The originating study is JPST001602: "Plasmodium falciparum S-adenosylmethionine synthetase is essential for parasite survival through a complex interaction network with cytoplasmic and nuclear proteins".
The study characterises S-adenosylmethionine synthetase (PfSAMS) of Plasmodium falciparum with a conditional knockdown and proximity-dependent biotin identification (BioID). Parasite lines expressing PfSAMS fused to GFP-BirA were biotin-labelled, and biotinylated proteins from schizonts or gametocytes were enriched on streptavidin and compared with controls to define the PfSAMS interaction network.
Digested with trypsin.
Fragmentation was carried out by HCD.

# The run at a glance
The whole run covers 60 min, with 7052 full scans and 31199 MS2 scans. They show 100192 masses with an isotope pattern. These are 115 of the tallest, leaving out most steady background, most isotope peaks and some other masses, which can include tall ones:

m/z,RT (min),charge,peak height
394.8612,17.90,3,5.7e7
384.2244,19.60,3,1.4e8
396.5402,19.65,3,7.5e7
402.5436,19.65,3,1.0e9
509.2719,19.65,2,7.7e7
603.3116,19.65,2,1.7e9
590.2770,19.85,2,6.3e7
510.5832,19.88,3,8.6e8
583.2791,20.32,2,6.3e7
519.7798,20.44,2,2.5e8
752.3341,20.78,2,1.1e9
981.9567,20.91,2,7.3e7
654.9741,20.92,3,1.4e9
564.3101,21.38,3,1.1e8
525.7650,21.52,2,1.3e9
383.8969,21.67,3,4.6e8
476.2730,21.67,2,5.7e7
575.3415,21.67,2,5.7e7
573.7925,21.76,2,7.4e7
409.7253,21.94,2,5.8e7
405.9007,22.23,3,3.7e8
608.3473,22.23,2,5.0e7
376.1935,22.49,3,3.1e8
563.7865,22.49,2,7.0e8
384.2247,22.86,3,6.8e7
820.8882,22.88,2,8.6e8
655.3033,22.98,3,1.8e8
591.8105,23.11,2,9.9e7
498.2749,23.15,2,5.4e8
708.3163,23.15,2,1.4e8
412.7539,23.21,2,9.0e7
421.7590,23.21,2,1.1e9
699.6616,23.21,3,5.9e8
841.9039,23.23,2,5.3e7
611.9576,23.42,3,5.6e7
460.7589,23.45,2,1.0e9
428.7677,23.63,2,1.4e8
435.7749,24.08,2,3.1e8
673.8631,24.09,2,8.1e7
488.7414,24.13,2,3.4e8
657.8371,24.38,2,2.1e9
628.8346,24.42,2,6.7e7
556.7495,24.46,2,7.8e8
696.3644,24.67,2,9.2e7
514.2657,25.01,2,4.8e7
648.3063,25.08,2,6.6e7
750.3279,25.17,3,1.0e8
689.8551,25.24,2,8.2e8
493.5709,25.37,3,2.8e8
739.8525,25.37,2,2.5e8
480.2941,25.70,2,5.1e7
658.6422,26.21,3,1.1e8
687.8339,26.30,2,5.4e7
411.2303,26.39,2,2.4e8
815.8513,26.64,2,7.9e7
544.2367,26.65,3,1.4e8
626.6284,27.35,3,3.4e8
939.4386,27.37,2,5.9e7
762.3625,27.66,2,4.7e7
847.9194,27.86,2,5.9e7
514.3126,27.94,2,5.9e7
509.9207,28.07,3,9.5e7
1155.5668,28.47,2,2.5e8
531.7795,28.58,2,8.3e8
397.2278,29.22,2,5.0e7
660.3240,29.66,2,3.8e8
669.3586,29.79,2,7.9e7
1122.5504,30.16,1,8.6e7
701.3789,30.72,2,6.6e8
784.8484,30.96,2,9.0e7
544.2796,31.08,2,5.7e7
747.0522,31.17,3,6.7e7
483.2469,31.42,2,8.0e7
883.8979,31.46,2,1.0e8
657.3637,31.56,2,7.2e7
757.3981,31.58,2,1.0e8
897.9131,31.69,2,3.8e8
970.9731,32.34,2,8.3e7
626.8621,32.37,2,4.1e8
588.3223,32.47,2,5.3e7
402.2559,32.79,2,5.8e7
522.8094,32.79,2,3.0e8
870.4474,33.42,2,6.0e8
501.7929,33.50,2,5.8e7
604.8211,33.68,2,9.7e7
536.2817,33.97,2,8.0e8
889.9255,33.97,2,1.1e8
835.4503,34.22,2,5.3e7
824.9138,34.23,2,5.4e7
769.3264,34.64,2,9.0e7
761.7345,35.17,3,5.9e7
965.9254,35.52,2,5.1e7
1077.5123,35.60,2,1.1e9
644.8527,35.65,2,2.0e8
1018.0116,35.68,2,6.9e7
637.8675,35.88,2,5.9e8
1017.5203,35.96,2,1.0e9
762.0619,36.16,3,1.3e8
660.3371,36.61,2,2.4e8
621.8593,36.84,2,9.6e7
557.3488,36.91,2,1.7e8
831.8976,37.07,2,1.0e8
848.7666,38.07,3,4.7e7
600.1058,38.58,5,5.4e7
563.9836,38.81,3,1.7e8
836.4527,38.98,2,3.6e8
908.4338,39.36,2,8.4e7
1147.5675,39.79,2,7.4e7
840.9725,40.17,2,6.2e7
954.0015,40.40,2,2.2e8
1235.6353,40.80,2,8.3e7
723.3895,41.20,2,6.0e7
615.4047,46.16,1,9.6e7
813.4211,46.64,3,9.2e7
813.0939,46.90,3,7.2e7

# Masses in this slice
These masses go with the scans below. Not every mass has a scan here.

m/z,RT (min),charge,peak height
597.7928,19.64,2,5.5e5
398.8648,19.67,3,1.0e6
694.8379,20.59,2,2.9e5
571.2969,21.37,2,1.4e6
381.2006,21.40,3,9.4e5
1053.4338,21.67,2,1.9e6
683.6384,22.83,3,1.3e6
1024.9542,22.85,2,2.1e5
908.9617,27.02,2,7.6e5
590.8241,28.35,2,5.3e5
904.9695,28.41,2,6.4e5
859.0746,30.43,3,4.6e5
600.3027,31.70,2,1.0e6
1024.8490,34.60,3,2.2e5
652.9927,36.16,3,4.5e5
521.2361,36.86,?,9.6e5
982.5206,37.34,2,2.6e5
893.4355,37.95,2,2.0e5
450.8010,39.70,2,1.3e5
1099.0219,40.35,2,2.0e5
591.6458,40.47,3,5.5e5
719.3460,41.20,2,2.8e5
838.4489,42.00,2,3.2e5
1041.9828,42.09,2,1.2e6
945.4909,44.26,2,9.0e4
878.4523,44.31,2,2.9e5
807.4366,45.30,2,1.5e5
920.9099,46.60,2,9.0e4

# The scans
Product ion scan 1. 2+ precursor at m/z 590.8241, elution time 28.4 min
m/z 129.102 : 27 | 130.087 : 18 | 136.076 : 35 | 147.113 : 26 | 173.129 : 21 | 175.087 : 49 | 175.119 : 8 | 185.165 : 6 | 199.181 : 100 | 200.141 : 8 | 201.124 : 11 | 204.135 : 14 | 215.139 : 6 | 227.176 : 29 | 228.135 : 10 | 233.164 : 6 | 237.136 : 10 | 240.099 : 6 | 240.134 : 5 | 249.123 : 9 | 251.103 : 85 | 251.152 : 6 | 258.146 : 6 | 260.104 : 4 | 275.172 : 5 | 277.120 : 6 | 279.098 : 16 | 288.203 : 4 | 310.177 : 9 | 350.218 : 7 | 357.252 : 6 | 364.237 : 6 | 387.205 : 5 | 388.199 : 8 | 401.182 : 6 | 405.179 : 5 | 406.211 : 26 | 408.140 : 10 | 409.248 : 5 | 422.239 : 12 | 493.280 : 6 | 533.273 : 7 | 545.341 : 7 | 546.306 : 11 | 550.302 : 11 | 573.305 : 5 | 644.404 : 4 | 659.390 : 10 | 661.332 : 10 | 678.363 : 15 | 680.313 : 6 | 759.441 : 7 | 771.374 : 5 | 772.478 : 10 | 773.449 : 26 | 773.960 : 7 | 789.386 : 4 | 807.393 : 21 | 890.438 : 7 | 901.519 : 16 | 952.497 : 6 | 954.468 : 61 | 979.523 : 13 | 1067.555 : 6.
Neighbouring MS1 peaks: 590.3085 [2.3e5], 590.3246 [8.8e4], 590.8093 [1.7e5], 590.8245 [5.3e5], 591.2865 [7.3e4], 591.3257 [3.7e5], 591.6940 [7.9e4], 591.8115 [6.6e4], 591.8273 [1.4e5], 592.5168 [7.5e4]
Fragment annotation: 147.113 y1, 275.172 y2, 422.239 y3, 550.302 y4, 678.363 y5, 807.393 y6, 954.468 y7, 1067.555 y8, 227.176 b2, 129.102 y1-H2O, 130.087 y1-NH3, 258.146 y2-NH3, 533.273 y4-NH3, 661.332 y5-NH3, 789.386 y6-H2O, 199.181 a2, 405.179 int FEQ
Likeliest peptide: LIFEQQFQK, probability 99%

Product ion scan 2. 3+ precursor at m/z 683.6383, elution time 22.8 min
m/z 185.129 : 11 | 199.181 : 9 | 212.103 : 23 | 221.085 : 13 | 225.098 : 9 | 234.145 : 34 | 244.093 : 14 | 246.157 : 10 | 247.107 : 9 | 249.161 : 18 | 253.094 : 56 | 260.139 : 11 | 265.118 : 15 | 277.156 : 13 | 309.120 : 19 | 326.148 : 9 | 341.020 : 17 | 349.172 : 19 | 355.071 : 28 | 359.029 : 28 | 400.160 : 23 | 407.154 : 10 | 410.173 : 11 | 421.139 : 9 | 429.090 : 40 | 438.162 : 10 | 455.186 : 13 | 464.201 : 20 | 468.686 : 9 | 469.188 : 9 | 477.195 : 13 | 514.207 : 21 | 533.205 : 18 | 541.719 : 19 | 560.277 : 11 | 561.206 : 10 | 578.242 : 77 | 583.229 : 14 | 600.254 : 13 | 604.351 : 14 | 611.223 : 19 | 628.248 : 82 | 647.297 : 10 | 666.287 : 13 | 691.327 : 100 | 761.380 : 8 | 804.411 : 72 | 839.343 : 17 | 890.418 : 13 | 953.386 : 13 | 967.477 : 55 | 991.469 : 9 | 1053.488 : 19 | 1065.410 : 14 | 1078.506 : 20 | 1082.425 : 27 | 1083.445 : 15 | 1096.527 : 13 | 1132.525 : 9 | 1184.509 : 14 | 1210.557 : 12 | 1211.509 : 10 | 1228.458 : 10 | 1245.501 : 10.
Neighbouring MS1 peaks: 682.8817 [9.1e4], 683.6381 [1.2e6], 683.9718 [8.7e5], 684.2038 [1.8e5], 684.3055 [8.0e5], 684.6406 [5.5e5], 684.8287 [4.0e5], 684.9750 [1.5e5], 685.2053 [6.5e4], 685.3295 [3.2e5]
Fragment annotation: 234.145 y2, 349.172 y3, 464.201 y4, 578.242 y5, 691.327 y6, 804.411 y7, 967.477 y8, 1096.527 y9, 1210.557 y10, 253.094 b2, 400.160 b3, 514.207 b4, 628.248 b5, 839.343 b7, 953.386 b8, 477.195 b8++, 1082.425 b9, 541.719 b9++, 1245.501 b10, 1078.506 y9-H2O, 611.223 b5-NH3, 468.686 b8-NH3++, 1065.410 b9-NH3, 533.205 b9-NH3++, 1228.458 b10-NH3, 225.098 a2, 600.254 a5, 212.103 int NP, 244.093 int NE, 249.161 int YL-CO, 277.156 int YL, 326.148 int NNP, 407.154 int NEY, 455.186 int PNNE, 469.188 b8-NH3++ isotope
Likeliest peptide: DHFNNPNNEYLINDDSK, probability 99%

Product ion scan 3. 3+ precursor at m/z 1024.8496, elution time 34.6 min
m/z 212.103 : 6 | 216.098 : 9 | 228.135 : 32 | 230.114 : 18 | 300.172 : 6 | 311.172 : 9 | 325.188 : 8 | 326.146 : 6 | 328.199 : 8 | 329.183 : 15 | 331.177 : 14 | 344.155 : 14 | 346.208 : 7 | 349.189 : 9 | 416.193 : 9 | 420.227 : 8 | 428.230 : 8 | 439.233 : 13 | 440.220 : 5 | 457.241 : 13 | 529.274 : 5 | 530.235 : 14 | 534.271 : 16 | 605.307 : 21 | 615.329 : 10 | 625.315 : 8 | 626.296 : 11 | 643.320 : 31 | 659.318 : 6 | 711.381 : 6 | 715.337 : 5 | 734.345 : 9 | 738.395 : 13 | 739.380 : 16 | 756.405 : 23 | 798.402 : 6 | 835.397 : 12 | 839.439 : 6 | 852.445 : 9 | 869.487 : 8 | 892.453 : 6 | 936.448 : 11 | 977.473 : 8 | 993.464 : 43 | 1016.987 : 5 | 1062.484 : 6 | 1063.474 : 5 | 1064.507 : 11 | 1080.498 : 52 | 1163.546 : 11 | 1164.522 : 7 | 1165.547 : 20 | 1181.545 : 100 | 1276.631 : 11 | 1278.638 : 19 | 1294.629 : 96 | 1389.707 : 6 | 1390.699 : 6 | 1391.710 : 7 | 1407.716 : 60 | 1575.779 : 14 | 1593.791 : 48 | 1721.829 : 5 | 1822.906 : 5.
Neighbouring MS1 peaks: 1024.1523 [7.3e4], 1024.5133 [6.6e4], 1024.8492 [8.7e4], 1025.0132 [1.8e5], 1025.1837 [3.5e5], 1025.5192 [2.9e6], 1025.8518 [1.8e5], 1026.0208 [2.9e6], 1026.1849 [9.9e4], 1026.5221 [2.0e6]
Fragment annotation: 892.453 y9, 798.402 y15++, 936.448 y17++, 212.103 b2, 325.188 b3, 977.473 y18-NH3++, 1276.631 b23-NH3++
Likeliest peptide: NPIGYQTSQLVFEPQNNHIGSLMVGSNK, probability 60%

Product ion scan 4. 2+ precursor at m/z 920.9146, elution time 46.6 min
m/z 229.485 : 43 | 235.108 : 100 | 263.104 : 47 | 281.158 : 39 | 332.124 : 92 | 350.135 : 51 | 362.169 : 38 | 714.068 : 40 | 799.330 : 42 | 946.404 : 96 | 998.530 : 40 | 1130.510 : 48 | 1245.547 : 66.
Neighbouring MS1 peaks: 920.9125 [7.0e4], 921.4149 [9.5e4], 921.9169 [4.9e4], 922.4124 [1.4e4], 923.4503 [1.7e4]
Fragment annotation: 799.330 y6, 946.404 y7, 1130.510 y9, 1245.547 y10, 263.104 b2, 350.135 b3, 332.124 b3-H2O, 235.108 a2, 362.169 int FVD
Likeliest peptide: DFSFVDAIFYMNDEK, probability 90%

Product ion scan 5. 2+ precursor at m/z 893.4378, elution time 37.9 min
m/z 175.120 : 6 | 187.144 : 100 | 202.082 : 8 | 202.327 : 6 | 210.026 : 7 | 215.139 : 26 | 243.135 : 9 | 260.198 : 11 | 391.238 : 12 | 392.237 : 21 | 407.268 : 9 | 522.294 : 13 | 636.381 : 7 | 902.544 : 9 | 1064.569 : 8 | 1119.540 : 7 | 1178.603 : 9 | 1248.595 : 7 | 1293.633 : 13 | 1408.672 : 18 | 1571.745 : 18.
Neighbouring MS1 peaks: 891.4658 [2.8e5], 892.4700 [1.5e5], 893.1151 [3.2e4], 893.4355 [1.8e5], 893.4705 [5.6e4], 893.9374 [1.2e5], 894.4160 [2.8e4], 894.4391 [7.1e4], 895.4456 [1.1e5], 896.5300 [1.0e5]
Fragment annotation: 260.198 y2, 407.268 y3, 522.294 y4, 1064.569 y9, 1293.633 y11, 1408.672 y12, 1571.745 y13, 215.139 b2, 187.144 a2, 202.082 int NS
Likeliest peptide: TIYDNDN(+0.98)NSLIDFIK, probability 35%; or TIYDN(+0.98)DNNSLIDFIK, probability 30%; or TIYDNDNN(+0.98)SLIDFIK, probability 30%

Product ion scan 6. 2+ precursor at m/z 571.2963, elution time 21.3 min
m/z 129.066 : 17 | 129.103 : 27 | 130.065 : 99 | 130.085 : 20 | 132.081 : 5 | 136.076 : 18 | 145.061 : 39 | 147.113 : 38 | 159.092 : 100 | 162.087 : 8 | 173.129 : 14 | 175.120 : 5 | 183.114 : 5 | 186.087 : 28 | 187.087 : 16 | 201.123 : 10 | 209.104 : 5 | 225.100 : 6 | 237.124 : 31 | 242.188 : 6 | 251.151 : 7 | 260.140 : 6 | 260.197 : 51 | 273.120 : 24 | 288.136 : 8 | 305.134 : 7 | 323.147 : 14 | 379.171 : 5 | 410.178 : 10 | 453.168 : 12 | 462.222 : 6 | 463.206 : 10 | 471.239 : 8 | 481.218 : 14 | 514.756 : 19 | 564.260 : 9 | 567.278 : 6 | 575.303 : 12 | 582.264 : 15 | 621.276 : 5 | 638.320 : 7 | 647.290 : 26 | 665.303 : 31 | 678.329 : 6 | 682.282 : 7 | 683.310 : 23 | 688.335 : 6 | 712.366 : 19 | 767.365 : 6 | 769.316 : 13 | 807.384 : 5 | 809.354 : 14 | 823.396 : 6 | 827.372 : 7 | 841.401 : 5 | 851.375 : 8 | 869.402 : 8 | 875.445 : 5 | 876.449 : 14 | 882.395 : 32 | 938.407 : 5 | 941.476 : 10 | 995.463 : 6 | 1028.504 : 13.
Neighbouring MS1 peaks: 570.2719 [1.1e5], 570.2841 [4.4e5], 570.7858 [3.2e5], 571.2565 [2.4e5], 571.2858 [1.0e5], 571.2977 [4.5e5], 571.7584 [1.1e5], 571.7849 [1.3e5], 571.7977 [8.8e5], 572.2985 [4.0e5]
Fragment annotation: 147.113 y1, 260.197 y2, 575.303 y5, 712.366 y6, 941.476 y8, 471.239 y8++, 1028.504 y9, 514.756 y9++, 201.123 b2, 567.278 b5, 638.320 b6, 767.365 b7, 882.395 b8, 995.463 b9, 129.103 y1-H2O, 130.085 y1-NH3, 242.188 y2-H2O, 823.396 y7-NH3, 183.114 b2-H2O, 173.129 a2
Likeliest peptide: ISTQHAEDIK, probability 99%

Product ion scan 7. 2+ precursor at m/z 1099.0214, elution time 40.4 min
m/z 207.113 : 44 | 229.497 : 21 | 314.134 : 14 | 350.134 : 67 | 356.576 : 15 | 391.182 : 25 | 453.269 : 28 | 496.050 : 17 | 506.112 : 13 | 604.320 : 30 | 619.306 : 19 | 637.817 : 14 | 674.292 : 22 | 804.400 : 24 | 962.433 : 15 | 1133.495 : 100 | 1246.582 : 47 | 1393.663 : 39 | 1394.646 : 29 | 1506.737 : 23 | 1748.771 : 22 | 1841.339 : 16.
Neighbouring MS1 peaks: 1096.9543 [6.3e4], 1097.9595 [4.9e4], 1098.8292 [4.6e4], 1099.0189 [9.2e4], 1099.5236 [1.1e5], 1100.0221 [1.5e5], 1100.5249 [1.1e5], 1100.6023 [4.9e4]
Fragment annotation: 391.182 y3, 962.433 y8, 1133.495 y10, 1246.582 y11, 1393.663 y12, 1506.737 y13, 350.134 b3, 804.400 b8, 207.113 a2
Likeliest peptide: SFDVGANLFIGNLDDEVDEK, probability 90%

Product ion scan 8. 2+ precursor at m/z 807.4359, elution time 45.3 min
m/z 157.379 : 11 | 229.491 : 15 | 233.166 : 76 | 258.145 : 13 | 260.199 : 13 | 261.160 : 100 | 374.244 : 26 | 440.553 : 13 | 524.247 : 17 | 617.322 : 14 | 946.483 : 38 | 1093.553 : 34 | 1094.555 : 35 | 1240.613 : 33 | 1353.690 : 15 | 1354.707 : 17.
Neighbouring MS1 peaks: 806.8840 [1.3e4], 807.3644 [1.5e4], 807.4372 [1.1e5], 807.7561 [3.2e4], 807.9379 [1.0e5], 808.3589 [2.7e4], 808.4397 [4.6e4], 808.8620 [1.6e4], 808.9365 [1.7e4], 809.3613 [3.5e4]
Fragment annotation: 260.199 y2, 617.322 y5, 946.483 y8, 1093.553 y9, 1240.613 y10, 1353.690 y11, 261.160 b2, 374.244 b3, 233.166 a2, 1094.555 y9 isotope
Likeliest peptide: LFLFFSEIQNDIK, probability 99%

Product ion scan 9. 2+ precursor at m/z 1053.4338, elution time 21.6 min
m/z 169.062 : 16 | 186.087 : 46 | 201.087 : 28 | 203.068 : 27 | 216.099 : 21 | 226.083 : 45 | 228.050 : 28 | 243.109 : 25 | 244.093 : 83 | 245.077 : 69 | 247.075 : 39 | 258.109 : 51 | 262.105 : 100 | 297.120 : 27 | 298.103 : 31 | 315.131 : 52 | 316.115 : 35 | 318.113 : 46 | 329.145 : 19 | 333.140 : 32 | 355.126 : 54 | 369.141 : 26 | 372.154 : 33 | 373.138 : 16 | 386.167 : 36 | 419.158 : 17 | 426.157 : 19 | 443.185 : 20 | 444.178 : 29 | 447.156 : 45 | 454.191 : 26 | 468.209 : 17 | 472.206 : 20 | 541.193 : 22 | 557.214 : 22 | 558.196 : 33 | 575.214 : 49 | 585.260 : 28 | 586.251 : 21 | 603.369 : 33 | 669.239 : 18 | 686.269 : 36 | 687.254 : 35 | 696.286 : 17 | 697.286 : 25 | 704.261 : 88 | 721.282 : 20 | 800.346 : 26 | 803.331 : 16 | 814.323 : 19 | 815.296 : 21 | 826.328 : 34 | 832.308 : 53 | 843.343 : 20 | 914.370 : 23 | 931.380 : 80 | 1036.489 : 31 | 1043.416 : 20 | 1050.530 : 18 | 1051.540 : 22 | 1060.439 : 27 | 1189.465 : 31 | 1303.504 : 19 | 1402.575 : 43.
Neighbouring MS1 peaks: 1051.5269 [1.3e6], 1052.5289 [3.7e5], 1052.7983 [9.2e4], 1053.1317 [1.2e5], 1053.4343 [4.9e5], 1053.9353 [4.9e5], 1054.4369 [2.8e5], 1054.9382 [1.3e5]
Fragment annotation: 262.105 y2, 333.140 y3, 247.075 b2, 318.113 b3, 447.156 b4, 575.214 b5, 704.261 b6, 832.308 b7, 931.380 b8, 1060.439 b9, 1189.465 b10, 1303.504 b11, 1402.575 b12, 244.093 y2-H2O, 245.077 y2-NH3, 315.131 y3-H2O, 316.115 y3-NH3, 444.178 y4-H2O, 686.269 y6-H2O, 687.254 y6-NH3, 558.196 b5-NH3, 815.296 b7-NH3, 914.370 b8-NH3, 1043.416 b9-NH3, 419.158 a4, 186.087 int AN, 201.087 int AE, 243.109 int QN, 258.109 int EQ, 329.145 int AEQ, 355.126 int EEN-H2O, 372.154 int QNE, 373.138 int EEN, 386.167 int QEQ, 472.206 int VEEN
Likeliest peptide: MDAEQEQVEENVQNEANE, probability 99%

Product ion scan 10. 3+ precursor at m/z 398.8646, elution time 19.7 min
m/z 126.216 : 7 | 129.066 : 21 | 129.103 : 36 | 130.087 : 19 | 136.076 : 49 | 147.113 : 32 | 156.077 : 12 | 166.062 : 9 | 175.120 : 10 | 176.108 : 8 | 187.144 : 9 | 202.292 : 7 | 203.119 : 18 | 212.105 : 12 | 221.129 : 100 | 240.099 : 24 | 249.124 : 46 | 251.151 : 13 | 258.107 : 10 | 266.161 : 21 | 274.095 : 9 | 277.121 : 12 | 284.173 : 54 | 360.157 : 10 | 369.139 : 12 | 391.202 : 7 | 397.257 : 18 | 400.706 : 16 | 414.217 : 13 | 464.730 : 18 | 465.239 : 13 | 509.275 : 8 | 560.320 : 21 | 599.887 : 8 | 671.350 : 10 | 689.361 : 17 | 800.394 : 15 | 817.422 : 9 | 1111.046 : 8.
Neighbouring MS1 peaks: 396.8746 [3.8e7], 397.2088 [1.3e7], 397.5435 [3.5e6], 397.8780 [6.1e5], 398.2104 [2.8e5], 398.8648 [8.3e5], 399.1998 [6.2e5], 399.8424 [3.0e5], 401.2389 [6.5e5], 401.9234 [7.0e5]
Fragment annotation: 147.113 y1, 284.173 y2, 397.257 y3, 560.320 y4, 689.361 y5, 817.422 y6, 249.124 b2, 129.103 y1-H2O, 130.087 y1-NH3, 266.161 y2-H2O, 671.350 y5-H2O, 800.394 y6-NH3, 464.730 y7-H2O++, 360.157 b3-H2O, 221.129 a2, 240.099 int EQ-H2O, 251.151 int IH, 258.107 int EQ, 277.121 int FE, 414.217 int YIH, 136.076 Y immonium
Likeliest peptide: TFEQEYIHK, probability 99%

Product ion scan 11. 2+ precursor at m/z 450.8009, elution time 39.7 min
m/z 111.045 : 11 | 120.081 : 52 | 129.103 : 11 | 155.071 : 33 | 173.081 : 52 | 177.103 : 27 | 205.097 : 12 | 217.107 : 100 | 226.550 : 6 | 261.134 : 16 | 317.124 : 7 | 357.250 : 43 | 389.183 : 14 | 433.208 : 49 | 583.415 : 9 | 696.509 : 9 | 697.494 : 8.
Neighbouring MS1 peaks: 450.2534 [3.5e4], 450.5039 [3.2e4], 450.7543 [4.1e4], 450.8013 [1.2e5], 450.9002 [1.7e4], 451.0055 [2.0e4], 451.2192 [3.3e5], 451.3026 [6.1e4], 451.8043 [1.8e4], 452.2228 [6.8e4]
Fragment annotation: 357.250 y3, 583.415 y5, 696.509 y6, 205.097 b2, 129.103 y1-H2O, 177.103 a2, 120.081 F immonium
Likeliest peptide: GFLIIPLK, probability 90%

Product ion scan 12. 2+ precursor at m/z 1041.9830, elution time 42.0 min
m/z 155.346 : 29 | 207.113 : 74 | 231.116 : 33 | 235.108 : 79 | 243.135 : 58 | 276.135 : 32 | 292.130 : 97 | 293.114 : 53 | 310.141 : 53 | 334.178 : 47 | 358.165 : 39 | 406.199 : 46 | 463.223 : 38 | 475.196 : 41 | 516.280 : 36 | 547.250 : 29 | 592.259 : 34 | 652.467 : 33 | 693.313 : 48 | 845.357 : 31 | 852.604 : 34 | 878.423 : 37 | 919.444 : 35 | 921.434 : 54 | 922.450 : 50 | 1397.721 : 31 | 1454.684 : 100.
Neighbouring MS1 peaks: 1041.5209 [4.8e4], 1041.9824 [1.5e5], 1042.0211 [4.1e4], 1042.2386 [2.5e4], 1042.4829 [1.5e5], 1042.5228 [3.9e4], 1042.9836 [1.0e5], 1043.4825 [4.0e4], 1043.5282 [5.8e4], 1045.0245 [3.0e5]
Fragment annotation: 310.141 y2, 235.108 b2, 334.178 b3, 463.223 b4, 592.259 b5, 292.130 y2-H2O, 293.114 y2-NH3, 921.434 b8-H2O, 207.113 a2, 358.165 int VEE, 475.196 int NTQM
Likeliest peptide: SFVEEFTVVNTQMNFQY, probability 90%

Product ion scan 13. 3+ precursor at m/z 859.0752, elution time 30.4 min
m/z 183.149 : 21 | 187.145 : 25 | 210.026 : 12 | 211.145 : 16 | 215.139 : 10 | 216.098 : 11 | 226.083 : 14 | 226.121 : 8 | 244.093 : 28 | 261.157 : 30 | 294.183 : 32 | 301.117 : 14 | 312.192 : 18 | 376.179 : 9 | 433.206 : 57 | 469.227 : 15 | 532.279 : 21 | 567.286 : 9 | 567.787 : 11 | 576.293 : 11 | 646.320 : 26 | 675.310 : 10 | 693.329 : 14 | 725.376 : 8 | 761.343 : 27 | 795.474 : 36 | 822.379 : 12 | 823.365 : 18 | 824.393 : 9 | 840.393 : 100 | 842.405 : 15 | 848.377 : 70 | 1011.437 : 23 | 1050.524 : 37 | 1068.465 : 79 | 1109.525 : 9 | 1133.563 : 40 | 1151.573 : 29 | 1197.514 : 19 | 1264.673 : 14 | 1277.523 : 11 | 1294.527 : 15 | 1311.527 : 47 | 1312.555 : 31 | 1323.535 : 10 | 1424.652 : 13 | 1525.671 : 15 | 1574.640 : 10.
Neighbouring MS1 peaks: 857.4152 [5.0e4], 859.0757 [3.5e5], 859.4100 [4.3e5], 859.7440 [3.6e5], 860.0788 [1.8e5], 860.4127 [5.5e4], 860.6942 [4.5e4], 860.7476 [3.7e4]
Fragment annotation: 261.157 y2, 376.179 y3, 433.206 y4, 532.279 y5, 646.320 y6, 761.343 y7, 848.377 y8, 1011.437 y9, 1068.465 y10, 1197.514 y11, 1311.527 y12, 1424.652 y13, 1525.671 y14, 693.329 b6, 840.393 b7, 469.227 b8++, 1050.524 b9, 1151.573 b10, 576.293 b10++, 1264.673 b11, 1294.527 y12-NH3, 226.121 b2-NH3, 675.310 b6-H2O, 822.379 b7-H2O, 823.365 b7-NH3, 1133.563 b10-H2O, 567.286 b10-H2O++, 567.787 b10-NH3++, 183.149 int PI-CO, 187.145 int IT-CO, 211.145 int PI, 215.139 int IT, 216.098 int NE-CO, 226.083 int NE-H2O, 244.093 int NE, 294.183 int PIT-H2O, 301.117 int NEG, 312.192 int PIT
Likeliest peptide: KNEYGTFPITINEGYSDNVGDNK, probability 99%

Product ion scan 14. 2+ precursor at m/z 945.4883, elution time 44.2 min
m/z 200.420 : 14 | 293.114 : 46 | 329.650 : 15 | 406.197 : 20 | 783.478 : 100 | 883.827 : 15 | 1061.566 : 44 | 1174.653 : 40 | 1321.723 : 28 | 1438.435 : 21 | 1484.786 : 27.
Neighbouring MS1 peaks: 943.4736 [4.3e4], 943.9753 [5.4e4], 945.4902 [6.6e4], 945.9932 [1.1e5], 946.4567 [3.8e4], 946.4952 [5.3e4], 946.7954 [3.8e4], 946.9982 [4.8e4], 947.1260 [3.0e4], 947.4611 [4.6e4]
Fragment annotation: 783.478 y7, 1061.566 y9, 1174.653 y10, 1321.723 y11, 1484.786 y12, 293.114 b2, 406.197 b3
Likeliest peptide: EYIYFLYDPELVGIR, probability 90%

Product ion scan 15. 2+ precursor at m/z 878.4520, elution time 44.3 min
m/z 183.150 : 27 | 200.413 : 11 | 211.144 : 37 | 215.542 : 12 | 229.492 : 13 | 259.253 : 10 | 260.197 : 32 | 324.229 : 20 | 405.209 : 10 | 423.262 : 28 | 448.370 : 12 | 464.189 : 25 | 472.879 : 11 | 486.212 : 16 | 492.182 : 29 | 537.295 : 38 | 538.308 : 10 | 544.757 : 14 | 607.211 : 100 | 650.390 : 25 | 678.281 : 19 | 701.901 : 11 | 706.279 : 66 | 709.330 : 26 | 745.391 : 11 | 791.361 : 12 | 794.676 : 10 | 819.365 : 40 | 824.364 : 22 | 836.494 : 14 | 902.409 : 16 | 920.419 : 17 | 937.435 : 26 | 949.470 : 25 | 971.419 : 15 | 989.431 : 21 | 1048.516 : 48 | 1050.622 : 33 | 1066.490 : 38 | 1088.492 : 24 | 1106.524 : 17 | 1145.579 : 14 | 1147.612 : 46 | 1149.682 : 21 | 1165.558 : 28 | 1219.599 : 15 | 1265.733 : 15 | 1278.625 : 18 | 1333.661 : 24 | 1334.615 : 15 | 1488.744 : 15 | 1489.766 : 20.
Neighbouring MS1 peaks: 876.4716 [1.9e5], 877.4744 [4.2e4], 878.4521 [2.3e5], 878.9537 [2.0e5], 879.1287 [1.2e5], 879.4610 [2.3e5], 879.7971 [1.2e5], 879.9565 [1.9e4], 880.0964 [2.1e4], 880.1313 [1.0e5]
Fragment annotation: 260.197 y2, 423.262 y3, 537.295 y4, 650.390 y5, 836.494 y7, 1050.622 y9, 1149.682 y10, 492.182 b4, 607.211 b5, 706.279 b6, 819.365 b7, 920.419 b8, 1106.524 b10, 1219.599 b11, 1333.661 b12, 902.409 b8-H2O, 989.431 b9-H2O, 1088.492 b10-H2O, 544.757 b10-H2O++, 464.189 a4
Likeliest peptide: (-17.03)-QNEHDVLTSVLNYLK, probability 99%

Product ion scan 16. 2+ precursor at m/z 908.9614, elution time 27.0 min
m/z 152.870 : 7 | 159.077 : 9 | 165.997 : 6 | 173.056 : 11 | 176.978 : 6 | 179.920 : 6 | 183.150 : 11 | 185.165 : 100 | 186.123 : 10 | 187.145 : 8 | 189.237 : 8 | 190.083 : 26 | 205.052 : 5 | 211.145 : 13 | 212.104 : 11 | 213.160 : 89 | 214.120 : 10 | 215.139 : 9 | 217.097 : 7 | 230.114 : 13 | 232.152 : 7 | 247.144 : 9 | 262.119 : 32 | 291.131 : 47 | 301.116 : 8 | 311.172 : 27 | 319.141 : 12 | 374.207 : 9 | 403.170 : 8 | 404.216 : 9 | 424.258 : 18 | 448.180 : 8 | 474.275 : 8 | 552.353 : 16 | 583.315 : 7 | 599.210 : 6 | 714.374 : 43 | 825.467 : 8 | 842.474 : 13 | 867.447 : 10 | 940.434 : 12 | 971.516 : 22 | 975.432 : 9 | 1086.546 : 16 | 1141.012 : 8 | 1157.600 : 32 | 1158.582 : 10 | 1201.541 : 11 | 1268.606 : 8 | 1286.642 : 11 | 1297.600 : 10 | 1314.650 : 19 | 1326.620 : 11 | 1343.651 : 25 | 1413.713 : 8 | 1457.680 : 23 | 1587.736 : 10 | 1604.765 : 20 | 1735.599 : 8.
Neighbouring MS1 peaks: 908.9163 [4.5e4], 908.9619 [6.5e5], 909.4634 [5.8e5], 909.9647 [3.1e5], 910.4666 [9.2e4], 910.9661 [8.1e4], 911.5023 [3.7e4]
Fragment annotation: 190.083 y2, 291.131 y3, 404.216 y4, 714.374 y7, 842.474 y8, 971.516 y9, 1086.546 y10, 1157.600 y11, 1286.642 y12, 1343.651 y13, 1457.680 y14, 1604.765 y15, 213.160 b2, 474.275 b4, 975.432 b9, 1314.650 b12, 1413.713 b13, 173.056 y2-NH3, 1268.606 y12-H2O, 1326.620 y13-NH3, 1587.736 y15-NH3, 1297.600 b12-NH3, 185.165 a2, 159.077 int TG, 186.123 int NV-CO, 187.145 int IT-CO, 212.104 int PN, 214.120 int NV, 215.139 int IT, 247.144 int VF, 262.119 int FN, 301.116 int NGE, 311.172 int PNV, 319.141 int FNG, 424.258 int PNVI
Likeliest peptide: IVFNGEADEKPNVITGN, probability 99%

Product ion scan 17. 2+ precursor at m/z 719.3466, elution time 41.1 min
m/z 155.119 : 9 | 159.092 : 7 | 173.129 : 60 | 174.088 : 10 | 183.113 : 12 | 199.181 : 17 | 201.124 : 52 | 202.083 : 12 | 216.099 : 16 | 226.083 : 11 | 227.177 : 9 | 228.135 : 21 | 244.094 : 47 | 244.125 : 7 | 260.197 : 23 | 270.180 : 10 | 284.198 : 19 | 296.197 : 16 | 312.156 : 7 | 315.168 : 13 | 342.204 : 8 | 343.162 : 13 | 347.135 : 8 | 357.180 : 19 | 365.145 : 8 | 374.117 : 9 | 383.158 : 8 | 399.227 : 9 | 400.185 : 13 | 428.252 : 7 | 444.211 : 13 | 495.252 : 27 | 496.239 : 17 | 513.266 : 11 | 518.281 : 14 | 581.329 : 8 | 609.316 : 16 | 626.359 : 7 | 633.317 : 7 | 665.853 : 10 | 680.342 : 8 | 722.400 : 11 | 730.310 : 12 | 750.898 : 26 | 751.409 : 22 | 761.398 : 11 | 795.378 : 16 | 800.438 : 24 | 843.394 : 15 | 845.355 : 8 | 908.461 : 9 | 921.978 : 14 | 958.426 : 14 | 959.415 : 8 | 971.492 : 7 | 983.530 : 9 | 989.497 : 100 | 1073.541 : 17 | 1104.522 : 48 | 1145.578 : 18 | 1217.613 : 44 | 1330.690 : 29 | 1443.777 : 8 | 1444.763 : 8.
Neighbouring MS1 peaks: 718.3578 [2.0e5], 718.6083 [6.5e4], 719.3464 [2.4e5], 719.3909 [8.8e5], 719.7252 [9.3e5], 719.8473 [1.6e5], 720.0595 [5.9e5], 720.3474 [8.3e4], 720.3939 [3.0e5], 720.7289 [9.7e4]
Fragment annotation: none made
Likeliest peptide: not identified
Some peaks fit a peptide that may have been co-isolated: LSINEVGLLIDPMKDEELK [z=3] - 201.124 b2, 260.197 y2, 428.252 b4, 518.281 y4, 989.497 y8, 1104.522 y9, 1217.613 y10, 1330.690 y11, 1443.777 y12

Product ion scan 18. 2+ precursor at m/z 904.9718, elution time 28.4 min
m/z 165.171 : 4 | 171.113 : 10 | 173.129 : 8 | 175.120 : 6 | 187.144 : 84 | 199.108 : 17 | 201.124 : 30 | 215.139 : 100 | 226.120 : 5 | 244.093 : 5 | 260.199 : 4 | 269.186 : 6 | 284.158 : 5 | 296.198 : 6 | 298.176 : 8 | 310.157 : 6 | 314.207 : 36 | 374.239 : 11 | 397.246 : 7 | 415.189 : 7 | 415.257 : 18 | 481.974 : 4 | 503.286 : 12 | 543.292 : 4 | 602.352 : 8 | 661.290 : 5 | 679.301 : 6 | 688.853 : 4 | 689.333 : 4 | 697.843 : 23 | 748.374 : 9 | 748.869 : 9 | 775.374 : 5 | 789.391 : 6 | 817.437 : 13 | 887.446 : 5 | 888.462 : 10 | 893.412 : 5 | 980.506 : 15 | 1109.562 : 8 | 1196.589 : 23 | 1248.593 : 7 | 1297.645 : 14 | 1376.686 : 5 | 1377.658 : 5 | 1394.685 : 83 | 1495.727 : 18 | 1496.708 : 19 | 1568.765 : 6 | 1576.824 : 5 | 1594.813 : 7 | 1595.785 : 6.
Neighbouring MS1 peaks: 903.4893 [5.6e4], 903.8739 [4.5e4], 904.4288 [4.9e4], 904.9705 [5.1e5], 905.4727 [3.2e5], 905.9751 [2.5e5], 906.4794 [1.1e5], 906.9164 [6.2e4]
Fragment annotation: 260.199 y2, 374.239 y3, 503.286 y4, 602.352 y5, 817.437 y7, 980.506 y8, 1109.562 y9, 1196.589 y10, 1297.645 y11, 1394.685 y12, 697.843 y12++, 1495.727 y13, 748.374 y13++, 1594.813 y14, 215.139 b2, 314.207 b3, 415.257 b4, 1376.686 y12-H2O, 1377.658 y12-NH3, 689.333 y12-NH3++, 789.391 y14-NH3++, 296.198 b3-H2O, 397.246 b4-H2O, 187.144 a2, 171.113 int TP-CO, 173.129 int VT-CO, 199.108 int TP, 201.124 int VT, 244.093 int EN, 298.176 int VTP, 679.301 int PTSEYT, 748.869 y13++ isotope
Likeliest peptide: TLVTPTSEYTNVENIK, probability 99%

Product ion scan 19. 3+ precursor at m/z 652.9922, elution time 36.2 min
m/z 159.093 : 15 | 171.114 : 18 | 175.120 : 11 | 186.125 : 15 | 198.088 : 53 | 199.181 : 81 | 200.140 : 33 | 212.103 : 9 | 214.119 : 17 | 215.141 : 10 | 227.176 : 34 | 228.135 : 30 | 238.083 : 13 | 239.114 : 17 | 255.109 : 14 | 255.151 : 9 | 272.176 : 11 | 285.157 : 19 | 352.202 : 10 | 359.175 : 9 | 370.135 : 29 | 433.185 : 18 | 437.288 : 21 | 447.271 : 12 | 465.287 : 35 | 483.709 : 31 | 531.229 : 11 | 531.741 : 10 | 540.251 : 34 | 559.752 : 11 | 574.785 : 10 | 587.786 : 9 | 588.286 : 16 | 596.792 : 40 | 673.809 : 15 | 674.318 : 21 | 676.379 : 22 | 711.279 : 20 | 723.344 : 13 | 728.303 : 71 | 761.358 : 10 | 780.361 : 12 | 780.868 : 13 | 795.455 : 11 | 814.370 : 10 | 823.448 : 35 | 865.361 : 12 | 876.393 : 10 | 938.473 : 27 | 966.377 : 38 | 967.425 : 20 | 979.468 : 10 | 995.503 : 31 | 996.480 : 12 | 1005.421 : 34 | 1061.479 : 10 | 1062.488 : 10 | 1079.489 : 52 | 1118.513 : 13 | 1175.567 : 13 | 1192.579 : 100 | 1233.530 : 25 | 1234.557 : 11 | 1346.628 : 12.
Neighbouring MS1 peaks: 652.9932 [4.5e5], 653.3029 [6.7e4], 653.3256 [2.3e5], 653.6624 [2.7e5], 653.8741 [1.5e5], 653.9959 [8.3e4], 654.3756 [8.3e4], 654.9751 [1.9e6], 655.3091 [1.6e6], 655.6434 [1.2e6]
Fragment annotation: 175.120 y1, 761.358 y6, 876.393 y7, 1005.421 y8, 1118.513 y9, 559.752 y9++, 1233.530 y10, 1346.628 y11, 673.809 y11++, 723.344 y12++, 780.361 y13++, 171.114 b2, 285.157 b3, 780.868 y13++ isotope
Likeliest peptide: GLNINVLDIEDHAC(+57.02)FAR, probability 90%

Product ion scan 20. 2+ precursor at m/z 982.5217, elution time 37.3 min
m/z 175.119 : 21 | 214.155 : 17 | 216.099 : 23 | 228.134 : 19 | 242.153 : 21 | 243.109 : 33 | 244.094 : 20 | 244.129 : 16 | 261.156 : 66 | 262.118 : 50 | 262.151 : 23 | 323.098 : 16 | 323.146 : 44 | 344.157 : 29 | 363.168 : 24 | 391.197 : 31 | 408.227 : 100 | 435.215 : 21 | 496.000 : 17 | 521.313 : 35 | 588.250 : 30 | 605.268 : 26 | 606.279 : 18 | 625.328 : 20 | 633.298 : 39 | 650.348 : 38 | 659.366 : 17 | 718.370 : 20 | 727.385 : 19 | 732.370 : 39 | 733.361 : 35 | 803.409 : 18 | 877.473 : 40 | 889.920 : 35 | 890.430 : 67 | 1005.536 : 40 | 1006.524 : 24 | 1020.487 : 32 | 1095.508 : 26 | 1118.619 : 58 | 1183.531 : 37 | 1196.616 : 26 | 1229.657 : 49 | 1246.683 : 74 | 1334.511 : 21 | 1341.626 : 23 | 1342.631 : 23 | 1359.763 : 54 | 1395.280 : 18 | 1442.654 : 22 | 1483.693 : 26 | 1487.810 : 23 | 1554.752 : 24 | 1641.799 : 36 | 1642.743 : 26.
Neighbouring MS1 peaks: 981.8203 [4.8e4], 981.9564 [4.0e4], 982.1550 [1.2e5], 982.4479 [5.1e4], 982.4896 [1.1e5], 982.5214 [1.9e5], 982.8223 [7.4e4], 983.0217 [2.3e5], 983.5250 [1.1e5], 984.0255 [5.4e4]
Fragment annotation: 261.156 y2, 408.227 y3, 521.313 y4, 650.348 y5, 877.473 y7, 1005.536 y8, 1118.619 y9, 1246.683 y10, 1359.763 y11, 1487.810 y12, 262.118 b2, 363.168 b3, 605.268 b5, 244.129 y2-NH3, 391.197 y3-NH3, 1229.657 y10-NH3, 588.250 b5-NH3, 216.099 int NT, 228.134 int NL, 243.109 int NQ, 344.157 int TNQ
Likeliest peptide: FNTNQIQLQNLEIFNK, probability 99%

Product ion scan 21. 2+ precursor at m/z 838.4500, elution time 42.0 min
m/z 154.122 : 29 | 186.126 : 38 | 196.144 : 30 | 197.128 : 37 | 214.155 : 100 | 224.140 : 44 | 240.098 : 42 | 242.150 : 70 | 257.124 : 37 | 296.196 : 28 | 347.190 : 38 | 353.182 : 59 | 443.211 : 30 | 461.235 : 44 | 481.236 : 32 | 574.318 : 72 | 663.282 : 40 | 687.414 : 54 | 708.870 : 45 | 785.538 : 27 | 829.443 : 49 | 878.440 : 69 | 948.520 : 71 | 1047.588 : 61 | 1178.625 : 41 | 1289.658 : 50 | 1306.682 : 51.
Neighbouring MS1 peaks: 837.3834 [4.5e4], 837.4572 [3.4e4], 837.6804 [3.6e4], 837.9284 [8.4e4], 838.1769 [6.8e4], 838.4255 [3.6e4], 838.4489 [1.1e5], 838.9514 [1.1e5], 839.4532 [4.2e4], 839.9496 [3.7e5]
Fragment annotation: 347.190 y3, 461.235 y4, 574.318 y5, 687.414 y6, 948.520 y8, 1047.588 y9, 1178.625 y10, 1306.682 y11, 242.150 b2, 1289.658 y11-NH3, 708.870 y12-H2O++, 224.140 b2-H2O, 353.182 b3-NH3, 481.236 b4-NH3, 214.155 a2, 829.443 precursor-H2O++, 257.124 int QQ
Likeliest peptide: QIQQMVNFILNEAK, probability 99%

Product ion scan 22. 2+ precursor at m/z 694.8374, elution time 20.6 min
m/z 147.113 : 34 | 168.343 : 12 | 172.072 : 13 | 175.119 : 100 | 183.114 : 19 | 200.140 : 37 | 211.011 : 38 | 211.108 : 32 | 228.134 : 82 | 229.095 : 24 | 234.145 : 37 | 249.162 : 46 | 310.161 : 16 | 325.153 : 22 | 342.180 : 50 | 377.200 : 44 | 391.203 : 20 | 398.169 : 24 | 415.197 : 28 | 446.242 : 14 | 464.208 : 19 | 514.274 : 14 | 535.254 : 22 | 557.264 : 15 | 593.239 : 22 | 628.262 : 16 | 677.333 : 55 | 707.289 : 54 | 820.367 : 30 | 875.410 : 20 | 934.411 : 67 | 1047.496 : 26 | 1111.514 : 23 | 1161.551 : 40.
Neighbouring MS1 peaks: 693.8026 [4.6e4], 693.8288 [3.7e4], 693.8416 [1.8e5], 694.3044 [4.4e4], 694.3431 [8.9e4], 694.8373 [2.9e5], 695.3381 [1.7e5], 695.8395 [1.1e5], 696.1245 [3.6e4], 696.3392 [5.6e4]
Fragment annotation: 147.113 y1, 234.145 y2, 464.208 y4, 593.239 y5, 707.289 y6, 820.367 y7, 934.411 y8, 1047.496 y9, 1161.551 y10, 228.134 b2, 342.180 b3, 211.108 b2-NH3, 325.153 b3-NH3, 200.140 a2, 229.095 int NN
Likeliest peptide: LNNLNINEDDSK, probability 99%

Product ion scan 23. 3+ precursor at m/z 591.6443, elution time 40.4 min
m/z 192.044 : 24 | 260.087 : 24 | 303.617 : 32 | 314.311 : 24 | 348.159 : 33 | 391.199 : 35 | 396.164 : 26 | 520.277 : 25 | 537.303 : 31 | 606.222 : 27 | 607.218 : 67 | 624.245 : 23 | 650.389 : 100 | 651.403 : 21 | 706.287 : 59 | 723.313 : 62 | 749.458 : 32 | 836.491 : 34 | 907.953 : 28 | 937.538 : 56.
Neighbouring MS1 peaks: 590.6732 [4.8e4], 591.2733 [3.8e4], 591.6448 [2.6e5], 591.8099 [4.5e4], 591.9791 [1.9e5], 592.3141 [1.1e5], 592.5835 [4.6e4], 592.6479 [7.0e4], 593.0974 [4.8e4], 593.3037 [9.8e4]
Against scan 15, the neutral mass is about 17.02 Da heavier. The peaks in common include that scan's y4, y5 and y7. Moved by the same mass: that scan's b5 to 624.245, b6 to 723.313.
Fragment annotation: 537.303 y4, 650.389 y5, 749.458 y6, 836.491 y7, 937.538 y8, 624.245 b5, 723.313 b6, 520.277 y4-NH3, 607.218 b5-NH3, 303.617 b5-H2O++, 706.287 b6-NH3, 391.199 int LNY
Likeliest peptide: QNEHDVLTSVLNYLK, probability 99%

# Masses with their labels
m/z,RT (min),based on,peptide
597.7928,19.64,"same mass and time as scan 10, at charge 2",TFEQEYIHK
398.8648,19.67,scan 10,TFEQEYIHK
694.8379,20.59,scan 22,LNNLNINEDDSK
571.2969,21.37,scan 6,ISTQHAEDIK
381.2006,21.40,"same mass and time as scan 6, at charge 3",ISTQHAEDIK
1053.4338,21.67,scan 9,MDAEQEQVEENVQNEANE
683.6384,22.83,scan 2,DHFNNPNNEYLINDDSK
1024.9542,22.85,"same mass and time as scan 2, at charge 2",DHFNNPNNEYLINDDSK
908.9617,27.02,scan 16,IVFNGEADEKPNVITGN
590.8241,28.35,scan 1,LIFEQQFQK
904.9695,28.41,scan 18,TLVTPTSEYTNVENIK
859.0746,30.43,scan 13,KNEYGTFPITINEGYSDNVGDNK
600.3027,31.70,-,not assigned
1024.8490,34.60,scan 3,NPIGYQTSQLVFEPQNNHIGSLMVGSNK (uncertain)
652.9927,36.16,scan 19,GLNINVLDIEDHAC(+57.02)FAR
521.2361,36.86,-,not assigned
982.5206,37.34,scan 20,FNTNQIQLQNLEIFNK
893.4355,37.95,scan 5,TIYDNDN(+0.98)NSLIDFIK (site uncertain)
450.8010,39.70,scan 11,GFLIIPLK
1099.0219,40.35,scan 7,SFDVGANLFIGNLDDEVDEK
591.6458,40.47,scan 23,QNEHDVLTSVLNYLK
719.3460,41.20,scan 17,not assigned
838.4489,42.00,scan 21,QIQQMVNFILNEAK
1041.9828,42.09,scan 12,SFVEEFTVVNTQMNFQY
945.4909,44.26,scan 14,EYIYFLYDPELVGIR
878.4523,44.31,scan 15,(-17.03)-QNEHDVLTSVLNYLK
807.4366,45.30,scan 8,LFLFFSEIQNDIK
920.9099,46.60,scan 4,DFSFVDAIFYMNDEK